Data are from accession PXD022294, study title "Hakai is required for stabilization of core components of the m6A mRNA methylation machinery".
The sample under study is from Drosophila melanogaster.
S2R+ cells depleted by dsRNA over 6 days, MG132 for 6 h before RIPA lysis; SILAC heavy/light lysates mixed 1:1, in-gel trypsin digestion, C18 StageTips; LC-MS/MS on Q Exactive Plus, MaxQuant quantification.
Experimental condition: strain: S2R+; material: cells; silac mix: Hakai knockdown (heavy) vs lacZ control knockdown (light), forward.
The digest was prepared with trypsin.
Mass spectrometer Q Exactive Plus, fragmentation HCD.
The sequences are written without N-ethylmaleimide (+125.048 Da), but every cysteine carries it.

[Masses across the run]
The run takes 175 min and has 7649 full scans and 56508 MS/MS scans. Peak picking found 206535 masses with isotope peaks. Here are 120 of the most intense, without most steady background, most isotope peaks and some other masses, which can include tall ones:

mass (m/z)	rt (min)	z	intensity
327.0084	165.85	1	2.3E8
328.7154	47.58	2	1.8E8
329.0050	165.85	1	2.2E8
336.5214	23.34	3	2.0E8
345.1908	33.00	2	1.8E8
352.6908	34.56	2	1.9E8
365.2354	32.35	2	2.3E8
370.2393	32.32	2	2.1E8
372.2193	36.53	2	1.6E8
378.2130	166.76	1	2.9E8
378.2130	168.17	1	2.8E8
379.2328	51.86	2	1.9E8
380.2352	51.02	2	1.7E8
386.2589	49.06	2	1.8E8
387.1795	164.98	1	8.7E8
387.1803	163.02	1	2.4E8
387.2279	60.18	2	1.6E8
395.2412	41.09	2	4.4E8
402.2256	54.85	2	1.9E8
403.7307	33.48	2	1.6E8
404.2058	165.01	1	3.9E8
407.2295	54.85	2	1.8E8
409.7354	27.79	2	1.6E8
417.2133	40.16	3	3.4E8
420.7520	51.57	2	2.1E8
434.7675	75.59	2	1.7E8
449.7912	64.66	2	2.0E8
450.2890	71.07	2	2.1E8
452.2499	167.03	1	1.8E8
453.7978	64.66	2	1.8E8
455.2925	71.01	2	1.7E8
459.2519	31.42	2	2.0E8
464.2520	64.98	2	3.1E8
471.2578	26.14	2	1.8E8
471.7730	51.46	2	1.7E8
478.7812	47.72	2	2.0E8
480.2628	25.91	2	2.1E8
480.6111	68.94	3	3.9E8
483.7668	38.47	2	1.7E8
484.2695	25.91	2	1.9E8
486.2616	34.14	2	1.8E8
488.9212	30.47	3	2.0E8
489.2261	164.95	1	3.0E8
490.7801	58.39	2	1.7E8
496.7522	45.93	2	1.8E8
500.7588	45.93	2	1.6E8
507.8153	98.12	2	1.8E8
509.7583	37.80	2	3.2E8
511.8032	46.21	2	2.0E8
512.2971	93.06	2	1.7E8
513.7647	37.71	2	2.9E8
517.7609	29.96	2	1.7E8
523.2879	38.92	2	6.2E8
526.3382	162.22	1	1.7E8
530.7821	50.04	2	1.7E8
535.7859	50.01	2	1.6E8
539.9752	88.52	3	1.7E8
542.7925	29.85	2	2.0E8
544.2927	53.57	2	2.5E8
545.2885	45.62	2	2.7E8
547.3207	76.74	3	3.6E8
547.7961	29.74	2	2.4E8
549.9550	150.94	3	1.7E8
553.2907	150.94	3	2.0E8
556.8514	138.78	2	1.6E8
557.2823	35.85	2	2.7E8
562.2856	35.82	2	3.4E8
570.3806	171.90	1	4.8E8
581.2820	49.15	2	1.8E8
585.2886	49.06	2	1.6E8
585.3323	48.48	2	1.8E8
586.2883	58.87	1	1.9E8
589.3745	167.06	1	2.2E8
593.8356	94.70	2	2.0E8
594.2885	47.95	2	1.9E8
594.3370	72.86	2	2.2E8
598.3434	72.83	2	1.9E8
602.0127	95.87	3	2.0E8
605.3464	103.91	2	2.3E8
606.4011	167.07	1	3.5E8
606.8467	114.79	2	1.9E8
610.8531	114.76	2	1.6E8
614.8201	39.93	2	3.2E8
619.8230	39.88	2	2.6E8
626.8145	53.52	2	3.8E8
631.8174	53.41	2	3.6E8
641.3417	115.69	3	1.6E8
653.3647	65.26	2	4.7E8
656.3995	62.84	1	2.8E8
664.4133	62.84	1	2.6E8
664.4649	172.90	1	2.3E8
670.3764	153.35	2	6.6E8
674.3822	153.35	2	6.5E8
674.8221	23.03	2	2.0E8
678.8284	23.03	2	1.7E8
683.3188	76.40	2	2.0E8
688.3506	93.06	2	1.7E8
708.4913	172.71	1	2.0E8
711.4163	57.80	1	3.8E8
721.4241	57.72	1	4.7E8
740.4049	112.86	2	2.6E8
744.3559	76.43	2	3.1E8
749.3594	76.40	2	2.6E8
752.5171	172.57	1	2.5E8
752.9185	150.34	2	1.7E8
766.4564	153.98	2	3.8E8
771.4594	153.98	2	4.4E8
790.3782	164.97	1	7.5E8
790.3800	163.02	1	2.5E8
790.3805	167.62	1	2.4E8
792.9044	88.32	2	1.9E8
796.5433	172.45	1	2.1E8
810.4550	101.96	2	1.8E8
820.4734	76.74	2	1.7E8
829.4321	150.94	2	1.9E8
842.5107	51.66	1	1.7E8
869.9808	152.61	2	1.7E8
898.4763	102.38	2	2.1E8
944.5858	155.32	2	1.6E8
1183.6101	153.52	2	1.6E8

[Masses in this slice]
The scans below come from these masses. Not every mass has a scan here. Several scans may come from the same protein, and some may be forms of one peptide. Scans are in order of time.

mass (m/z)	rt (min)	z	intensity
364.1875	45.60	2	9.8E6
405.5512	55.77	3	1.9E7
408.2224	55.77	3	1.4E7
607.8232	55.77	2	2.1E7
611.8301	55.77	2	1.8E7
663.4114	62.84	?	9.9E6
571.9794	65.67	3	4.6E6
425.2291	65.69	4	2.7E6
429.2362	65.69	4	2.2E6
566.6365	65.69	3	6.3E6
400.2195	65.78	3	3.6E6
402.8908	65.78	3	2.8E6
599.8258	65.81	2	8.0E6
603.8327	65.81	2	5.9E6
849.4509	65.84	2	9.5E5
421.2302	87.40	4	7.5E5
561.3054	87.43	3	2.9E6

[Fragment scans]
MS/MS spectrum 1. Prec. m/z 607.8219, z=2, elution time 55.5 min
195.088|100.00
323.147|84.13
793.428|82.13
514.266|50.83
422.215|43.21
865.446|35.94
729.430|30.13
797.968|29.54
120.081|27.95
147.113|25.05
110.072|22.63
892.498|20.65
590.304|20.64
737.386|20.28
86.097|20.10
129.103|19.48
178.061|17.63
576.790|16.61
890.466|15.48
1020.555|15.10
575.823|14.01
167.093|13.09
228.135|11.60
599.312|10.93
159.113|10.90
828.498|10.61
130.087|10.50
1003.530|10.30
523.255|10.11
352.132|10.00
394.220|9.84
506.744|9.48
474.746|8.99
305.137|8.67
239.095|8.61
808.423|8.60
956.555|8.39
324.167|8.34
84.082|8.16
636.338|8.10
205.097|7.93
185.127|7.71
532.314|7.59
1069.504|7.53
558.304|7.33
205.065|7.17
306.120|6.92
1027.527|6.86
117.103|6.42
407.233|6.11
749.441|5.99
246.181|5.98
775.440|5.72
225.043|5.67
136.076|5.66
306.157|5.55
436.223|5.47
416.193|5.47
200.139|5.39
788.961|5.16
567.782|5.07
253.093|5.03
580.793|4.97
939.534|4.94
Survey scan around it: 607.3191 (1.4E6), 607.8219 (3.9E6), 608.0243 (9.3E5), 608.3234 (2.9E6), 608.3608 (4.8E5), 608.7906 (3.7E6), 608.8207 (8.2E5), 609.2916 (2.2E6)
Identified fragments: 84.082 -> immonium K-NH3, 86.097 -> immonium L/I, 110.072 -> immonium H, 120.081 -> immonium F, 129.103 -> y1-H2O, 130.087 -> y1-NH3, 147.113 -> y1, 167.093 -> a2, 195.088 -> b2, 200.139 -> internal QV-CO, 228.135 -> internal QV, 305.137 -> b3-H2O, 306.120 -> b3-NH3, 323.147 -> b3, 394.220 -> a4, 407.233 -> y3, 422.215 -> b4, 575.823 -> p-CH4SO^2+, 590.304 -> b6, 599.312 -> p-NH3^2+, 729.430 -> y7-CH4SO, 793.428 -> y7, 828.498 -> y8-CH4SO, 892.498 -> y8, 956.555 -> y9-CH4SO, 1003.530 -> y9-NH3, 1020.555 -> y9
Ranked matches: {"GHQVPAAFM(ox)IK": "99%"}
Protein: Dipeptidase B, isoform A (Dip-B, Q9VFQ9)
Likely interfering peptide: FGM(ox)GATLSGTMK, charge 2, m/z 608.79; its peaks: 205.097 -> b2, 352.132 -> b3, 436.223 -> y4, 523.255 -> y5, 636.338 -> y6, 737.386 -> y7, 808.423 -> y8, 865.446 -> y9, 1069.504 -> y11

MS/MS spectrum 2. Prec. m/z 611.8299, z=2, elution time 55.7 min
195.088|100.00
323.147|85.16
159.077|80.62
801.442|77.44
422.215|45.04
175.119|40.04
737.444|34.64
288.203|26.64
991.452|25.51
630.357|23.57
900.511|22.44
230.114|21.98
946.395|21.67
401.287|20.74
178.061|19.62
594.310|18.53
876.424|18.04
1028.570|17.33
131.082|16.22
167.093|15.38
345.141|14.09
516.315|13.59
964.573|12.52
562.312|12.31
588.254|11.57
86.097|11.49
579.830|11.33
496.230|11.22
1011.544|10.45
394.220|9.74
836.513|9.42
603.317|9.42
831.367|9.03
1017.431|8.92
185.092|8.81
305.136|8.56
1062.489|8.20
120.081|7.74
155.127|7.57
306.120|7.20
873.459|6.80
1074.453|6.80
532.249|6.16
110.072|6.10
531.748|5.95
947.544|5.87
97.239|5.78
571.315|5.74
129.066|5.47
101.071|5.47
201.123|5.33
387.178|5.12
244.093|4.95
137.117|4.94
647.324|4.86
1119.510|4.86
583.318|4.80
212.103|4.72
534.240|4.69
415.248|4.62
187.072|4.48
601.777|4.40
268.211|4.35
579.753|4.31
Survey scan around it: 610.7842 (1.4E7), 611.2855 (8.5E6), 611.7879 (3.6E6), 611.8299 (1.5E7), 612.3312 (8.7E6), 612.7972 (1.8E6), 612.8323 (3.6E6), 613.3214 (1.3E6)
Against scan 1, the neutral mass is about 8.02 Da heavier. Recurring here: that scan's b2, b3 and b4. Shifted by that mass: scan 1's y1 to 155.127, y3 to 415.248, y7 to 801.442, y8 to 900.511, y9 to 1028.570.
Identified fragments: 86.097 -> immonium L/I, 101.071 -> immonium Q, 110.072 -> immonium H, 120.081 -> immonium F, 137.117 -> y1-H2O, 155.127 -> y1, 167.093 -> a2, 195.088 -> b2, 268.211 -> y2, 305.136 -> b3-H2O, 306.120 -> b3-NH3, 323.147 -> b3, 394.220 -> a4, 415.248 -> y3, 422.215 -> b4, 534.240 -> internal PAAFM(ox), 562.312 -> y4, 579.830 -> p-CH4SO^2+, 583.318 -> y10^2+, 603.317 -> p-NH3^2+, 647.324 -> internal PAAFM(ox)I, 737.444 -> y7-CH4SO, 801.442 -> y7, 836.513 -> y8-CH4SO, 900.511 -> y8, 964.573 -> y9-CH4SO, 1011.544 -> y9-NH3, 1028.570 -> y9
Ranked matches: {"GHQVPAAFM(ox)IK(+8)": "99%"}
Protein: Dipeptidase B, isoform A (Dip-B, Q9VFQ9)

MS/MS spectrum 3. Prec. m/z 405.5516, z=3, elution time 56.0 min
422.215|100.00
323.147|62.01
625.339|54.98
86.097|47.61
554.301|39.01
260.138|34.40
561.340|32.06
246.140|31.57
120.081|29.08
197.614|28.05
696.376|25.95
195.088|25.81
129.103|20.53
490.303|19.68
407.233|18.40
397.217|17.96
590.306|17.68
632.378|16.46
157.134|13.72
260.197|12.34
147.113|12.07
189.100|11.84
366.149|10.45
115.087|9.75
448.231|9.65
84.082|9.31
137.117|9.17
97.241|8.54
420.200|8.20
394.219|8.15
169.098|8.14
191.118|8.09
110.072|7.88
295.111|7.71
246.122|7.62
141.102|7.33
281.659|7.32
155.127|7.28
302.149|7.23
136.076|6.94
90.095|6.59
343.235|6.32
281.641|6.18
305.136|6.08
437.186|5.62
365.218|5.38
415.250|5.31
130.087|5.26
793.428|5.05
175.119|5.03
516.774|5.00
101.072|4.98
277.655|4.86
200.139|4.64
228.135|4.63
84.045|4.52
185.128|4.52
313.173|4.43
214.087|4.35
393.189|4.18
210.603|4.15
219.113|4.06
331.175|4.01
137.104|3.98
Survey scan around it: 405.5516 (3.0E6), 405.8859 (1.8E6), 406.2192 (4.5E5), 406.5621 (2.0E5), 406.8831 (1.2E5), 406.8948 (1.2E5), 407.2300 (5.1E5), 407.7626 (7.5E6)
Same neutral mass as scan 1, in a different charge state and at about the same time. Shared peaks include that scan's b2, b3, b4, b6, y1, y3 and y7.
Identified fragments: 84.045 -> immonium Q-NH3, 84.082 -> immonium K-NH3, 86.097 -> immonium L/I, 101.072 -> immonium Q, 110.072 -> immonium H, 120.081 -> immonium F, 129.103 -> y1-H2O, 130.087 -> y1-NH3, 141.102 -> internal PA-CO, 147.113 -> y1, 169.098 -> internal PA, 191.118 -> internal AF-CO, 195.088 -> b2, 200.139 -> internal QV-CO, 219.113 -> internal AF, 228.135 -> internal QV, 260.138 -> b5^2+, 260.197 -> y2, 277.655 -> y4^2+, 295.111 -> internal FM(ox), 305.136 -> b3-H2O, 313.173 -> y5^2+, 323.147 -> b3, 331.175 -> b7^2+, 343.235 -> y3-CH4SO, 365.218 -> y7-CH4SO^2+, 366.149 -> internal AFM(ox), 394.219 -> a4, 397.217 -> y7^2+, 407.233 -> y3, 422.215 -> b4, 437.186 -> internal AAFM(ox), 490.303 -> y4-CH4SO, 554.301 -> y4, 561.340 -> y5-CH4SO, 590.306 -> b6, 625.339 -> y5, 632.378 -> y6-CH4SO, 696.376 -> y6, 793.428 -> y7
Ranked matches: {"GHQVPAAFM(ox)IK": "99%"}
Protein: Dipeptidase B, isoform A (Dip-B, Q9VFQ9)

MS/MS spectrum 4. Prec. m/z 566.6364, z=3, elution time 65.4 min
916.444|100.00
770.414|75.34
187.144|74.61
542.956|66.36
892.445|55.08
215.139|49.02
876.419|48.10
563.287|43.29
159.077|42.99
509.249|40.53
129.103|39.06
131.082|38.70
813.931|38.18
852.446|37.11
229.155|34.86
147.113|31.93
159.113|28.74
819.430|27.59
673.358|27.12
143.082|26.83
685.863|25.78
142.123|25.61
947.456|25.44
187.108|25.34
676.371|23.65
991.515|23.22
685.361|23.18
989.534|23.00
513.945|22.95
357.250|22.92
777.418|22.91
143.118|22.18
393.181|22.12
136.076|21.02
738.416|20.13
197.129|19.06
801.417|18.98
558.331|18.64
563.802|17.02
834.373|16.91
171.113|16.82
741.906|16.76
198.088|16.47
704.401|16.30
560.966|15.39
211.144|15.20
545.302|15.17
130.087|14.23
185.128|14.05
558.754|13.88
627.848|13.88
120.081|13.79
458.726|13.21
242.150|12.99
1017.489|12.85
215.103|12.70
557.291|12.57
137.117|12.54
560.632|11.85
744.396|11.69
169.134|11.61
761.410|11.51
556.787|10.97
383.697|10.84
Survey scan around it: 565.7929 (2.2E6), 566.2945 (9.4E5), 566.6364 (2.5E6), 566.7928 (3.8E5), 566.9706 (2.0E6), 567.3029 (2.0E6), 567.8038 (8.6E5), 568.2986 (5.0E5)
Identified fragments: 129.103 -> y1-H2O, 130.087 -> y1-NH3, 131.082 -> a2, 147.113 -> y1, 159.077 -> b2, 198.088 -> b3-H2O, 357.250 -> y3, 383.697 -> b8^2+, 513.945 -> y14^3+, 542.956 -> y15^3+, 545.302 -> p-CH4SO^3+, 560.632 -> p-H2O^3+, 560.966 -> p-H2O^3+ iso1, 563.802 -> y10^2+, 627.848 -> y11^2+, 685.361 -> y12^2+, 685.863 -> y12^2+ iso1, 704.401 -> y6, 738.416 -> y14-CH4SO^2+, 741.906 -> y13^2+, 761.410 -> y14-H2O^2+, 770.414 -> y14^2+, 801.417 -> y7-H2O, 813.931 -> y15^2+, 819.430 -> y7, 989.534 -> y9
Ranked matches: {"ASGLDKHGLDSM(ox)LPIK": "99%"}
Protein: Dipeptidase B, isoform A (Dip-B, Q9VFQ9)

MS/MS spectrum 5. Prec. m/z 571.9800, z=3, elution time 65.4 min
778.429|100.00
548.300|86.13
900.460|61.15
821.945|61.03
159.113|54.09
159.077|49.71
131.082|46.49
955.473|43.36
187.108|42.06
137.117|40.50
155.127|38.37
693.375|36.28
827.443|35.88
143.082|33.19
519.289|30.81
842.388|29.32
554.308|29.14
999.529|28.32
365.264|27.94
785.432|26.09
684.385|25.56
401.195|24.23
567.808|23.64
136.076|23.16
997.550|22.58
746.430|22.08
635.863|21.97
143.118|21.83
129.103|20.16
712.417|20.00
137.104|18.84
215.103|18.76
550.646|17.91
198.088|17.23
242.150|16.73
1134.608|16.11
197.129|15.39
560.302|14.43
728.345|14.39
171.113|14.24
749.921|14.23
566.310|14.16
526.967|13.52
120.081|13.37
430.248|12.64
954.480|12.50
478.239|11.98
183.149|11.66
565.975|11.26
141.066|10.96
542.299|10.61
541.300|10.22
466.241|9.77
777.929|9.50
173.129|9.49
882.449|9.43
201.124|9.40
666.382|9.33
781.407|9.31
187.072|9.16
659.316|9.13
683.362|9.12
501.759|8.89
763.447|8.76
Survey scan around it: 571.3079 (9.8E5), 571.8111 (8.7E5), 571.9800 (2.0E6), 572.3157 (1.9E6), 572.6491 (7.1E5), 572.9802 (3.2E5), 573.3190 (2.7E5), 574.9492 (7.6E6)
Relative to scan 4, the neutral mass is about 16.03 Da heavier. Shared peaks include scan 4's b2. Moved by the same mass, divided by the ion's charge: that scan's y11^2+ to 635.863, y12^2+ to 693.375, y13^2+ to 749.921, y14^2+ to 778.429, y14^3+ to 519.289.
Identified fragments: 131.082 -> a2, 137.117 -> y1-H2O, 141.066 -> b2-H2O, 155.127 -> y1, 159.077 -> b2, 198.088 -> b3-H2O, 365.264 -> y3, 501.759 -> b10^2+, 519.289 -> y14^3+, 548.300 -> y15^3+, 550.646 -> p-CH4SO^3+, 565.975 -> p-H2O^3+, 566.310 -> p-H2O^3+ iso1, 567.808 -> y10^2+, 635.863 -> y11^2+, 693.375 -> y12^2+, 712.417 -> y6, 746.430 -> y14-CH4SO^2+, 749.921 -> y13^2+, 763.447 -> y7-CH4SO, 778.429 -> y14^2+, 821.945 -> y15^2+, 827.443 -> y7, 997.550 -> y9, 1134.608 -> y10
Ranked matches: {"ASGLDK(+8)HGLDSM(ox)LPIK(+8)": "99%"}
Protein: Dipeptidase B, isoform A (Dip-B, Q9VFQ9)

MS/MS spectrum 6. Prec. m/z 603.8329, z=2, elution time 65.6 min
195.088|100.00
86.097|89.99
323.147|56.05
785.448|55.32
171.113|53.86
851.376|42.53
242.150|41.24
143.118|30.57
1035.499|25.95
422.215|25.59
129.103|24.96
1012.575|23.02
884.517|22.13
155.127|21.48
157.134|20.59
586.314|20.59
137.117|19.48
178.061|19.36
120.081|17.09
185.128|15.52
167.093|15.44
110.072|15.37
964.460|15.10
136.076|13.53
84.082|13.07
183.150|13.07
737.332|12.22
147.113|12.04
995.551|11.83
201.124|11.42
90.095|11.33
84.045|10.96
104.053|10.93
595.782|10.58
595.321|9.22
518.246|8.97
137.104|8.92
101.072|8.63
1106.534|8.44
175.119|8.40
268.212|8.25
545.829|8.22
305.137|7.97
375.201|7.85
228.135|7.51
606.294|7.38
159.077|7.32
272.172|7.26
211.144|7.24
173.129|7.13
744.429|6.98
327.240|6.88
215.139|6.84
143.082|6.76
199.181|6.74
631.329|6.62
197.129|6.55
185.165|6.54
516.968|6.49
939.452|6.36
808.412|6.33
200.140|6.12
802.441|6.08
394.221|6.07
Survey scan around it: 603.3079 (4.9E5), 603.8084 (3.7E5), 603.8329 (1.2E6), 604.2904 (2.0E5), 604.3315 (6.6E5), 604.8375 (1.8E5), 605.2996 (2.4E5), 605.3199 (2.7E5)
Against scan 2, this peptide measures about 15.99 Da lighter. Shared peaks include that scan's b2, b3, b4, y1 and y2. Moved by the same mass: scan 2's y7 to 785.448, y8 to 884.517, y9 to 1012.575.
Identified fragments: 84.045 -> immonium Q-NH3, 86.097 -> immonium L/I, 101.072 -> immonium Q, 104.053 -> immonium M, 110.072 -> immonium H, 120.081 -> immonium F, 137.117 -> y1-H2O, 143.082 -> internal AA, 155.127 -> y1, 167.093 -> a2, 195.088 -> b2, 197.129 -> internal VP, 200.140 -> internal QV-CO, 228.135 -> internal QV, 268.212 -> y2, 305.137 -> b3-H2O, 323.147 -> b3, 394.221 -> a4, 422.215 -> b4, 518.246 -> internal PAAFM, 595.321 -> p-NH3^2+, 631.329 -> internal PAAFMI, 785.448 -> y7, 808.412 -> b8, 884.517 -> y8, 939.452 -> b9, 995.551 -> y9-NH3, 1012.575 -> y9
Ranked matches: {"GHQVPAAFMIK(+8)": "99%"}
Protein: Dipeptidase B, isoform A (Dip-B, Q9VFQ9)

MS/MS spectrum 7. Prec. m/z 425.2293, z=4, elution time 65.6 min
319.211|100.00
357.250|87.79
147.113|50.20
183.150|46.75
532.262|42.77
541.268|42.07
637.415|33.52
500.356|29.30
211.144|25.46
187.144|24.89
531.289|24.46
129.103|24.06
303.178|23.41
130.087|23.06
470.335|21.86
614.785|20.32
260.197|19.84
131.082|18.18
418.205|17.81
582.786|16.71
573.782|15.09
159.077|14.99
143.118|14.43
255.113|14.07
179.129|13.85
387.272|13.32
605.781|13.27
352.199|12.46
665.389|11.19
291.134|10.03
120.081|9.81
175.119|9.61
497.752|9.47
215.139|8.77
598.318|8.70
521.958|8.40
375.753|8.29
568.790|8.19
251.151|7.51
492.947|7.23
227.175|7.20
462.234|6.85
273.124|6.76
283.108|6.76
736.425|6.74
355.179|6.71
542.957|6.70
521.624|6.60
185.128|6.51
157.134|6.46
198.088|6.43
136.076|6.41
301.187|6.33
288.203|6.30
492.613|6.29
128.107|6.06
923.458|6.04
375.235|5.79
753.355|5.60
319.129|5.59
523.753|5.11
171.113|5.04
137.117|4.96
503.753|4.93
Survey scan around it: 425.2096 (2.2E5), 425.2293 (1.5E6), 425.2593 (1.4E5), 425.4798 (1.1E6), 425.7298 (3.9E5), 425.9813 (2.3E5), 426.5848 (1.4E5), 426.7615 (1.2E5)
The same neutral mass as scan 4, in a different charge state and at about the same time. The peaks in common include that scan's b2, y1, y3 and y15^3+.
Identified fragments: 129.103 -> y1-H2O, 130.087 -> y1-NH3, 131.082 -> a2, 147.113 -> y1, 159.077 -> b2, 179.129 -> y3^2+, 198.088 -> b3-H2O, 260.197 -> y2, 357.250 -> y3, 470.335 -> y4, 497.752 -> b10^2+, 532.262 -> b11-H2O^2+, 541.268 -> b11^2+, 542.957 -> y15^3+, 605.781 -> b12-H2O^2+, 614.785 -> b12^2+
Ranked matches: {"ASGLDKHGLDSM(ox)LPIK": "99%"}
Protein: Dipeptidase B, isoform A (Dip-B, Q9VFQ9)

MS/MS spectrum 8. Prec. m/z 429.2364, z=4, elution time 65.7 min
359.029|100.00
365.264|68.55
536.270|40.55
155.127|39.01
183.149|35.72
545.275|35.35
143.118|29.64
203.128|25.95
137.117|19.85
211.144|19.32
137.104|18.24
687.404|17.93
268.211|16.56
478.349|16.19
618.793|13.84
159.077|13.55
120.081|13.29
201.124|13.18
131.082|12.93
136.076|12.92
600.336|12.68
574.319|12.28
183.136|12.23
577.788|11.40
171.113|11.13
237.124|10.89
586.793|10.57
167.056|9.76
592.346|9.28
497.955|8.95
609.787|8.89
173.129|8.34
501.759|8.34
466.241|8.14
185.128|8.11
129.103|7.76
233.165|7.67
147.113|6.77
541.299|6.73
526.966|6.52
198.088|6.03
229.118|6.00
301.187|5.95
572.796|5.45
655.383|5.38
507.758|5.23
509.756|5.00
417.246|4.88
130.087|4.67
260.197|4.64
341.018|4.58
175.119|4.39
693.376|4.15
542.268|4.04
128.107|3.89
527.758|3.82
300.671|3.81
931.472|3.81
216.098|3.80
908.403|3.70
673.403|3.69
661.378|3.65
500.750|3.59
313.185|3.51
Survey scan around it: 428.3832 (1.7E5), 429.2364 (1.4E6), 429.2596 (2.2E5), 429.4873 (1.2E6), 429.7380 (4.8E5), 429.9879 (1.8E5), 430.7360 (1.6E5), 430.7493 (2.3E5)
The same neutral mass as scan 5, at another charge and at about the same time. Recurring here: that scan's b2, b10^2+, y1, y3 and y12^2+.
Identified fragments: 131.082 -> a2, 137.117 -> y1-H2O, 155.127 -> y1, 159.077 -> b2, 183.136 -> y3^2+, 198.088 -> b3-H2O, 216.098 -> b3, 268.211 -> y2, 365.264 -> y3, 478.349 -> y4, 501.759 -> b10^2+, 536.270 -> b11-H2O^2+, 545.275 -> b11^2+, 609.787 -> b12-H2O^2+, 618.793 -> b12^2+, 661.378 -> y12-CH4SO^2+, 693.376 -> y12^2+
Ranked matches: {"ASGLDK(+8)HGLDSM(ox)LPIK(+8)": "99%"}
Protein: Dipeptidase B, isoform A (Dip-B, Q9VFQ9)

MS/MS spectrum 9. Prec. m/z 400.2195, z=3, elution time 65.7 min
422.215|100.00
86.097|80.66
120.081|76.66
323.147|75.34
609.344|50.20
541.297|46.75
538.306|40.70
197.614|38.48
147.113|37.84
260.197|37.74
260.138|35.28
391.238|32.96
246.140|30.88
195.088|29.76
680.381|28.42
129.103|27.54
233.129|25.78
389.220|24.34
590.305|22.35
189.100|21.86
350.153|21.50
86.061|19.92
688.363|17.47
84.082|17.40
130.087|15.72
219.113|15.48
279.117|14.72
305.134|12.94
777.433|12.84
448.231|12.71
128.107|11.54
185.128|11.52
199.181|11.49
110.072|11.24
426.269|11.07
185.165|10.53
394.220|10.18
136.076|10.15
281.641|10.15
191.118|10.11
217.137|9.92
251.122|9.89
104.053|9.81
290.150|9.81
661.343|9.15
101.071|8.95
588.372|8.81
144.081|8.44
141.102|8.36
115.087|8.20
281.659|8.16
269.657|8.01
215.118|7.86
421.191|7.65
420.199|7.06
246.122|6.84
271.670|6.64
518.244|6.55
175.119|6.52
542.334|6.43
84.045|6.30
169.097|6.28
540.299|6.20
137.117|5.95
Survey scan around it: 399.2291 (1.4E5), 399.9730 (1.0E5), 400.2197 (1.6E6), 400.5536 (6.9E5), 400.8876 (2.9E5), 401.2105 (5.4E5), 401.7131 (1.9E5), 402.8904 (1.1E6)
Against scan 6, this peptide measures about 8.01 Da lighter. Recurring here: that scan's b2, b3 and b4. Shifted by that mass: scan 6's y1 to 147.113, y2 to 260.197, y7 to 777.433.
Identified fragments: 84.045 -> immonium Q-NH3, 84.082 -> immonium K-NH3, 86.097 -> immonium L/I, 101.071 -> immonium Q, 104.053 -> immonium M, 110.072 -> immonium H, 120.081 -> immonium F, 129.103 -> y1-H2O, 130.087 -> y1-NH3, 141.102 -> internal PA-CO, 147.113 -> y1, 169.097 -> internal PA, 191.118 -> internal AF-CO, 195.088 -> b2, 219.113 -> internal AF, 251.122 -> internal FM-CO, 260.138 -> b5^2+, 260.197 -> y2, 269.657 -> y4^2+, 279.117 -> internal FM, 290.150 -> internal AAF, 305.134 -> b3-H2O, 323.147 -> b3, 350.153 -> internal AFM, 389.220 -> y7^2+, 391.238 -> y3, 394.220 -> a4, 421.191 -> internal AAFM, 422.215 -> b4, 518.244 -> internal PAAFM, 538.306 -> y4, 590.305 -> b6, 609.344 -> y5, 661.343 -> b7, 680.381 -> y6, 777.433 -> y7
Ranked matches: {"GHQVPAAFMIK": "99%"}
Protein: Dipeptidase B, isoform A (Dip-B, Q9VFQ9)

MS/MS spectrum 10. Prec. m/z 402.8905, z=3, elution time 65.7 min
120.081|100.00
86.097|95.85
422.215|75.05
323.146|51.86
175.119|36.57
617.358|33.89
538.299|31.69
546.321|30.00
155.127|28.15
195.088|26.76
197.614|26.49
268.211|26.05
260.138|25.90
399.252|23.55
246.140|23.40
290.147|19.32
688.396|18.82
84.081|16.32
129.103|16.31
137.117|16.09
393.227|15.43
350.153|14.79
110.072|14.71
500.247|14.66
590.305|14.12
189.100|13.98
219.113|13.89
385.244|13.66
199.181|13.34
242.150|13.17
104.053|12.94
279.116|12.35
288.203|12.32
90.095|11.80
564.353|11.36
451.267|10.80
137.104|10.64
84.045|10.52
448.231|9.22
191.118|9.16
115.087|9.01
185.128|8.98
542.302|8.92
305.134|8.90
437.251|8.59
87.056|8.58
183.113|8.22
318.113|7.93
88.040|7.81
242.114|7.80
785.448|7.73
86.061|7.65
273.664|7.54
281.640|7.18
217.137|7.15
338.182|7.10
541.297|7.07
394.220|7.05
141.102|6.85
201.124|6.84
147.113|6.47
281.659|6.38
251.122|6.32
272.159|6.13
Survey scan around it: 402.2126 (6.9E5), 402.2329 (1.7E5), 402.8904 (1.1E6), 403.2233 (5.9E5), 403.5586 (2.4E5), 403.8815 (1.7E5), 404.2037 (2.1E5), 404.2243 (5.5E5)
The same neutral mass as scan 6, at another charge and at about the same time. Shared peaks include scan 6's b2, b3, b4, y1, y2 and y7.
Identified fragments: 84.045 -> immonium Q-NH3, 86.097 -> immonium L/I, 104.053 -> immonium M, 110.072 -> immonium H, 120.081 -> immonium F, 137.117 -> y1-H2O, 155.127 -> y1, 191.118 -> internal AF-CO, 195.088 -> b2, 219.113 -> internal AF, 251.122 -> internal FM-CO, 260.138 -> b5^2+, 268.211 -> y2, 273.664 -> y4^2+, 279.116 -> internal FM, 305.134 -> b3-H2O, 323.146 -> b3, 350.153 -> internal AFM, 393.227 -> y7^2+, 394.220 -> a4, 399.252 -> y3, 422.215 -> b4, 546.321 -> y4, 590.305 -> b6, 617.358 -> y5, 688.396 -> y6, 785.448 -> y7
Ranked matches: {"GHQVPAAFMIK(+8)": "99%"}
Protein: Dipeptidase B, isoform A (Dip-B, Q9VFQ9)

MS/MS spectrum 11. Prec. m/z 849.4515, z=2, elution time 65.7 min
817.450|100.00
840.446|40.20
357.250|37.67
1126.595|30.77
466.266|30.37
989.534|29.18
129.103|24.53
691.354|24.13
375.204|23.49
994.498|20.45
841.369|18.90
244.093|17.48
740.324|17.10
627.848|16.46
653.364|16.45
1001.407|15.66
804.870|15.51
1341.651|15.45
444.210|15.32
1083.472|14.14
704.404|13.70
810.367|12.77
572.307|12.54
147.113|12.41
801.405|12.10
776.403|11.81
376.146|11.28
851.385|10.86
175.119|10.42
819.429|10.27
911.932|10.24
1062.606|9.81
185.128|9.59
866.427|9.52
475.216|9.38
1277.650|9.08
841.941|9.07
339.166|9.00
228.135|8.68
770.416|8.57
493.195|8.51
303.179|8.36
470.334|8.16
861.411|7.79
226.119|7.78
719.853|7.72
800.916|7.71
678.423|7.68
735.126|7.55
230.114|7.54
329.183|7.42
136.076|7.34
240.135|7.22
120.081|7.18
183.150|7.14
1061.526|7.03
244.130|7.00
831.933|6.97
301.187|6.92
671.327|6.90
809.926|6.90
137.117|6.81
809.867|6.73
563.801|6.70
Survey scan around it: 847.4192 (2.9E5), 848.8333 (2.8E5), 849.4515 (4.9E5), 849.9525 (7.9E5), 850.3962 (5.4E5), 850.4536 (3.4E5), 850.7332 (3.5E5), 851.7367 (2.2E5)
The same neutral mass as scan 7, at another charge and at about the same time. Recurring here: that scan's y1, y3 and y4.
Identified fragments: 129.103 -> y1-H2O, 147.113 -> y1, 301.187 -> a4, 329.183 -> b4, 357.250 -> y3, 444.210 -> b5, 470.334 -> y4, 563.801 -> y10^2+, 572.307 -> b6, 627.848 -> y11^2+, 671.327 -> b13^2+, 691.354 -> b7-H2O, 704.404 -> y6, 719.853 -> b14^2+, 770.416 -> y14^2+, 776.403 -> b15^2+, 817.450 -> p-CH4SO^2+, 819.429 -> y7, 840.446 -> p-H2O^2+, 989.534 -> y9, 994.498 -> b10, 1126.595 -> y10, 1277.650 -> b13-CH4SO, 1341.651 -> b13
Ranked matches: {"ASGLDKHGLDSM(ox)LPIK": "99%"}
Protein: Dipeptidase B, isoform A (Dip-B, Q9VFQ9)

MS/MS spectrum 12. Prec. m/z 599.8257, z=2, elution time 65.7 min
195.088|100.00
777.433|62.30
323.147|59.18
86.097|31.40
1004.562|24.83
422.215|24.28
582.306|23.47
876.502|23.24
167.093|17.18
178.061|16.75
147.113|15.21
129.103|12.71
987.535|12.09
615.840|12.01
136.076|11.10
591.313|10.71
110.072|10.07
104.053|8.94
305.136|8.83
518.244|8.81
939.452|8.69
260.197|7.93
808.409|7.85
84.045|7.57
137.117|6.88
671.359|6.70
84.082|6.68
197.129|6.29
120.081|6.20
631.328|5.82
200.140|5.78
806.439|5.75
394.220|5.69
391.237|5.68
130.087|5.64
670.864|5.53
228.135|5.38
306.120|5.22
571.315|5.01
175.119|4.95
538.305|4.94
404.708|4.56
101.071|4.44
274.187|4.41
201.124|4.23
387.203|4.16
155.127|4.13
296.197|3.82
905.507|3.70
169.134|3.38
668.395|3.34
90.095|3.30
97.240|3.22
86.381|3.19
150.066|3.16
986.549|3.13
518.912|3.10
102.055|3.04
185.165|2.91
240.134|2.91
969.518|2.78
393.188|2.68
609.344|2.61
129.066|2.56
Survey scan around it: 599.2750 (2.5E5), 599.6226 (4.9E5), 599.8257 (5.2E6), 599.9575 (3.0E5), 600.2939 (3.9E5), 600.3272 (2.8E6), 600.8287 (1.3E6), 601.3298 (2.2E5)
Same neutral mass as scan 9, at another charge and at about the same time. The peaks in common include scan 9's b3, b4, y1, y2, y3, y4, y5 and y7.
Identified fragments: 84.045 -> immonium Q-NH3, 84.082 -> immonium K-NH3, 86.097 -> immonium L/I, 101.071 -> immonium Q, 104.053 -> immonium M, 110.072 -> immonium H, 120.081 -> immonium F, 129.103 -> y1-H2O, 130.087 -> y1-NH3, 147.113 -> y1, 167.093 -> a2, 169.134 -> internal VP-CO, 195.088 -> b2, 197.129 -> internal VP, 200.140 -> internal QV-CO, 228.135 -> internal QV, 240.134 -> internal PAA, 260.197 -> y2, 305.136 -> b3-H2O, 306.120 -> b3-NH3, 323.147 -> b3, 387.203 -> internal PAAF, 391.237 -> y3, 394.220 -> a4, 404.708 -> b8^2+, 422.215 -> b4, 518.244 -> internal PAAFM, 538.305 -> y4, 571.315 -> y10^2+, 591.313 -> p-NH3^2+, 609.344 -> y5, 631.328 -> internal PAAFMI, 777.433 -> y7, 808.409 -> b8, 876.502 -> y8, 939.452 -> b9, 987.535 -> y9-NH3, 1004.562 -> y9
Ranked matches: {"GHQVPAAFMIK": "99%"}
Protein: Dipeptidase B, isoform A (Dip-B, Q9VFQ9)

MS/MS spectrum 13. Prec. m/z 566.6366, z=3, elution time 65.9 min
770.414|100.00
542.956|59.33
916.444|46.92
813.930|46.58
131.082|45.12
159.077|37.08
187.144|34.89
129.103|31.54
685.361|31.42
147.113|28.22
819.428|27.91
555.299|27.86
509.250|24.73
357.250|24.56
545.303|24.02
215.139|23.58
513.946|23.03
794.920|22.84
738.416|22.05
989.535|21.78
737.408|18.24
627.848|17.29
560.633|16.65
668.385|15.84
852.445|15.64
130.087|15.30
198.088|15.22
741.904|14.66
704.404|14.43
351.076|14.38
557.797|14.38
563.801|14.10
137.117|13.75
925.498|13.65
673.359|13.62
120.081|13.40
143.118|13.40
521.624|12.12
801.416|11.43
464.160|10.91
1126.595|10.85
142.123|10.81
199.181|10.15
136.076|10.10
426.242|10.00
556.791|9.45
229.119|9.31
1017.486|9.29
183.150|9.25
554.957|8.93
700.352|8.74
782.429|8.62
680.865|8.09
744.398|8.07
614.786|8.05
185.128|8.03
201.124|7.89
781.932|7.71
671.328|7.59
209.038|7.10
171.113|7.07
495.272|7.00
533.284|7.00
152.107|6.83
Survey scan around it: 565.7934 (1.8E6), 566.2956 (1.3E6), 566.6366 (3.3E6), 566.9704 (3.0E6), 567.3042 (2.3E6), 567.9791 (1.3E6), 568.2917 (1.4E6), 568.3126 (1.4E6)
Same neutral mass as scan 7, at another charge and at about the same time. The peaks in common include scan 7's b2, b12^2+, y1, y3 and y15^3+.
Identified fragments: 129.103 -> y1-H2O, 130.087 -> y1-NH3, 131.082 -> a2, 143.118 -> internal GL-CO, 147.113 -> y1, 159.077 -> b2, 171.113 -> internal GL, 198.088 -> b3-H2O, 201.124 -> internal LD-CO, 229.119 -> internal LD, 357.250 -> y3, 495.272 -> y9^2+, 513.946 -> y14^3+, 542.956 -> y15^3+, 545.303 -> p-CH4SO^3+, 560.633 -> p-H2O^3+, 563.801 -> y10^2+, 614.786 -> b12^2+, 627.848 -> y11^2+, 671.328 -> b13^2+, 685.361 -> y12^2+, 704.404 -> y6, 738.416 -> y14-CH4SO^2+, 741.904 -> y13^2+, 770.414 -> y14^2+, 781.932 -> y15-CH4SO^2+, 782.429 -> y15-CH4SO^2+ iso1, 801.416 -> y7-H2O, 813.930 -> y15^2+, 819.428 -> y7, 989.535 -> y9, 1126.595 -> y10
Ranked matches: {"ASGLDKHGLDSM(ox)LPIK": "99%"}
Protein: Dipeptidase B, isoform A (Dip-B, Q9VFQ9)

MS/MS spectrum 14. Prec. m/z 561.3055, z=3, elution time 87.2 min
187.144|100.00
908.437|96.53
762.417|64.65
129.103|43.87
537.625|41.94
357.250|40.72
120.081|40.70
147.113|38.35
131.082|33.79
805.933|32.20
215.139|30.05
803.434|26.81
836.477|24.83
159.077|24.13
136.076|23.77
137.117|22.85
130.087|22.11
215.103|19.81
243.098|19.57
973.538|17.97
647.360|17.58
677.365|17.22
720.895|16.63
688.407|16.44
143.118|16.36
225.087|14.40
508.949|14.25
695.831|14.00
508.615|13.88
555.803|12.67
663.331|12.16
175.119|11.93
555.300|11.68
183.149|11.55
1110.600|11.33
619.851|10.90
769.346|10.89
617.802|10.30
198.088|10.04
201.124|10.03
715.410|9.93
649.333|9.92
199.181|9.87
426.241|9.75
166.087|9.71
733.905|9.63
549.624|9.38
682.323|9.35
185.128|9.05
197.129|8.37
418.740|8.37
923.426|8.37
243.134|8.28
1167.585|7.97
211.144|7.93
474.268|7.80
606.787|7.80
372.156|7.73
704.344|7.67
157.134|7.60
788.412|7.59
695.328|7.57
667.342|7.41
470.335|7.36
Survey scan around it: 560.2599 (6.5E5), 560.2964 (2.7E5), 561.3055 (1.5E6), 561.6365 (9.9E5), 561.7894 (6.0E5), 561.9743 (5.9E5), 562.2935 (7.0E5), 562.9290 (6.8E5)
Against scan 4, this peptide measures about 15.99 Da lighter. Recurring here: scan 4's b2, y1 and y3. Shifted by that mass, divided by the ion's charge: scan 4's y6 to 688.407, y7 to 803.434, y9 to 973.538, y10^2+ to 555.803, y11^2+ to 619.851.
Identified fragments: 129.103 -> y1-H2O, 130.087 -> y1-NH3, 131.082 -> a2, 147.113 -> y1, 159.077 -> b2, 198.088 -> b3-H2O, 357.250 -> y3, 470.335 -> y4, 508.615 -> y14^3+, 508.949 -> y14^3+ iso1, 537.625 -> y15^3+, 555.300 -> p-H2O^3+, 555.803 -> y10^2+, 606.787 -> b12^2+, 619.851 -> y11^2+, 663.331 -> b13^2+, 677.365 -> y12^2+, 688.407 -> y6, 733.905 -> y13^2+, 762.417 -> y14^2+, 803.434 -> y7, 805.933 -> y15^2+, 973.538 -> y9, 1110.600 -> y10
Ranked matches: {"ASGLDKHGLDSMLPIK": "99%"}
Protein: Dipeptidase B, isoform A (Dip-B, Q9VFQ9)

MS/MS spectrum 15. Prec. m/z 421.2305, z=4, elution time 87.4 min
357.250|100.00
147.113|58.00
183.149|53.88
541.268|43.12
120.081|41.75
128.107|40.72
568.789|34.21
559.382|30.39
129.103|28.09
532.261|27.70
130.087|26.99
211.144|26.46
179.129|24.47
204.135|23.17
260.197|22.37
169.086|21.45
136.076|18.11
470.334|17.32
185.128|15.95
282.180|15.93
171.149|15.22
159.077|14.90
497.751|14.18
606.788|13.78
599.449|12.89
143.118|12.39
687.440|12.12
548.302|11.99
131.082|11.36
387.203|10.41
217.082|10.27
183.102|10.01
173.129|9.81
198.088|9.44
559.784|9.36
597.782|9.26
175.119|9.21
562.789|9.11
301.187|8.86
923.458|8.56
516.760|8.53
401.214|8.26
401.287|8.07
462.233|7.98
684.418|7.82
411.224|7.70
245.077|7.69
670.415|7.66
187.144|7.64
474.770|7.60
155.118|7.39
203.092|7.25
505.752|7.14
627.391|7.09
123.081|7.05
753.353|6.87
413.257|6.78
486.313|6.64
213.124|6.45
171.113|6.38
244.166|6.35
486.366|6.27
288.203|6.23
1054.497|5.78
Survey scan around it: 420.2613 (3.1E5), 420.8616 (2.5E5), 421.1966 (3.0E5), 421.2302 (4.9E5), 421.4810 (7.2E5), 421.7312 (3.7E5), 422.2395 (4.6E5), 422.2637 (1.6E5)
Same neutral mass as scan 14, at another charge and at about the same time. Shared peaks include that scan's b2, b12^2+, y1, y3 and y4.
Identified fragments: 129.103 -> y1-H2O, 130.087 -> y1-NH3, 131.082 -> a2, 147.113 -> y1, 159.077 -> b2, 179.129 -> y3^2+, 198.088 -> b3-H2O, 260.197 -> y2, 301.187 -> y5^2+, 357.250 -> y3, 470.334 -> y4, 497.751 -> b10^2+, 532.261 -> b11-H2O^2+, 541.268 -> b11^2+, 597.782 -> b12-H2O^2+, 606.788 -> b12^2+
Ranked matches: {"ASGLDKHGLDSMLPIK": "90%"}
Protein: Dipeptidase B, isoform A (Dip-B, Q9VFQ9)

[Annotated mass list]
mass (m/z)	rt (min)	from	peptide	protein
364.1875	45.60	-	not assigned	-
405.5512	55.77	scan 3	GHQVPAAFM(ox)IK	Dip-B
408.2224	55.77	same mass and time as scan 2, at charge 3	GHQVPAAFM(ox)IK(+8)	Dip-B
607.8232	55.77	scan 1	GHQVPAAFM(ox)IK	Dip-B
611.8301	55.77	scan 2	GHQVPAAFM(ox)IK(+8)	Dip-B
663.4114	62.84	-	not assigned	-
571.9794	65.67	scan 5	ASGLDK(+8)HGLDSM(ox)LPIK(+8)	Dip-B
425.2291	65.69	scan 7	ASGLDKHGLDSM(ox)LPIK	Dip-B
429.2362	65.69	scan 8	ASGLDK(+8)HGLDSM(ox)LPIK(+8)	Dip-B
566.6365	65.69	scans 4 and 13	ASGLDKHGLDSM(ox)LPIK	Dip-B
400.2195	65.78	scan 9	GHQVPAAFMIK	Dip-B
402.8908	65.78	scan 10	GHQVPAAFMIK(+8)	Dip-B
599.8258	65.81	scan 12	GHQVPAAFMIK	Dip-B
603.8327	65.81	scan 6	GHQVPAAFMIK(+8)	Dip-B
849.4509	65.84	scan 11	ASGLDKHGLDSM(ox)LPIK	Dip-B
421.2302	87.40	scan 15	ASGLDKHGLDSMLPIK	Dip-B
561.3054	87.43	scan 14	ASGLDKHGLDSMLPIK	Dip-B

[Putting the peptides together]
- Scans 1, 2, 3, 4, 5, 6, 7, 8, 9, 10, 11, 12, 13, 14 and 15: 2 peptides of Dipeptidase B, isoform A (Dip-B, Q9VFQ9). These scans cover residues 450-476 of its 508 residues.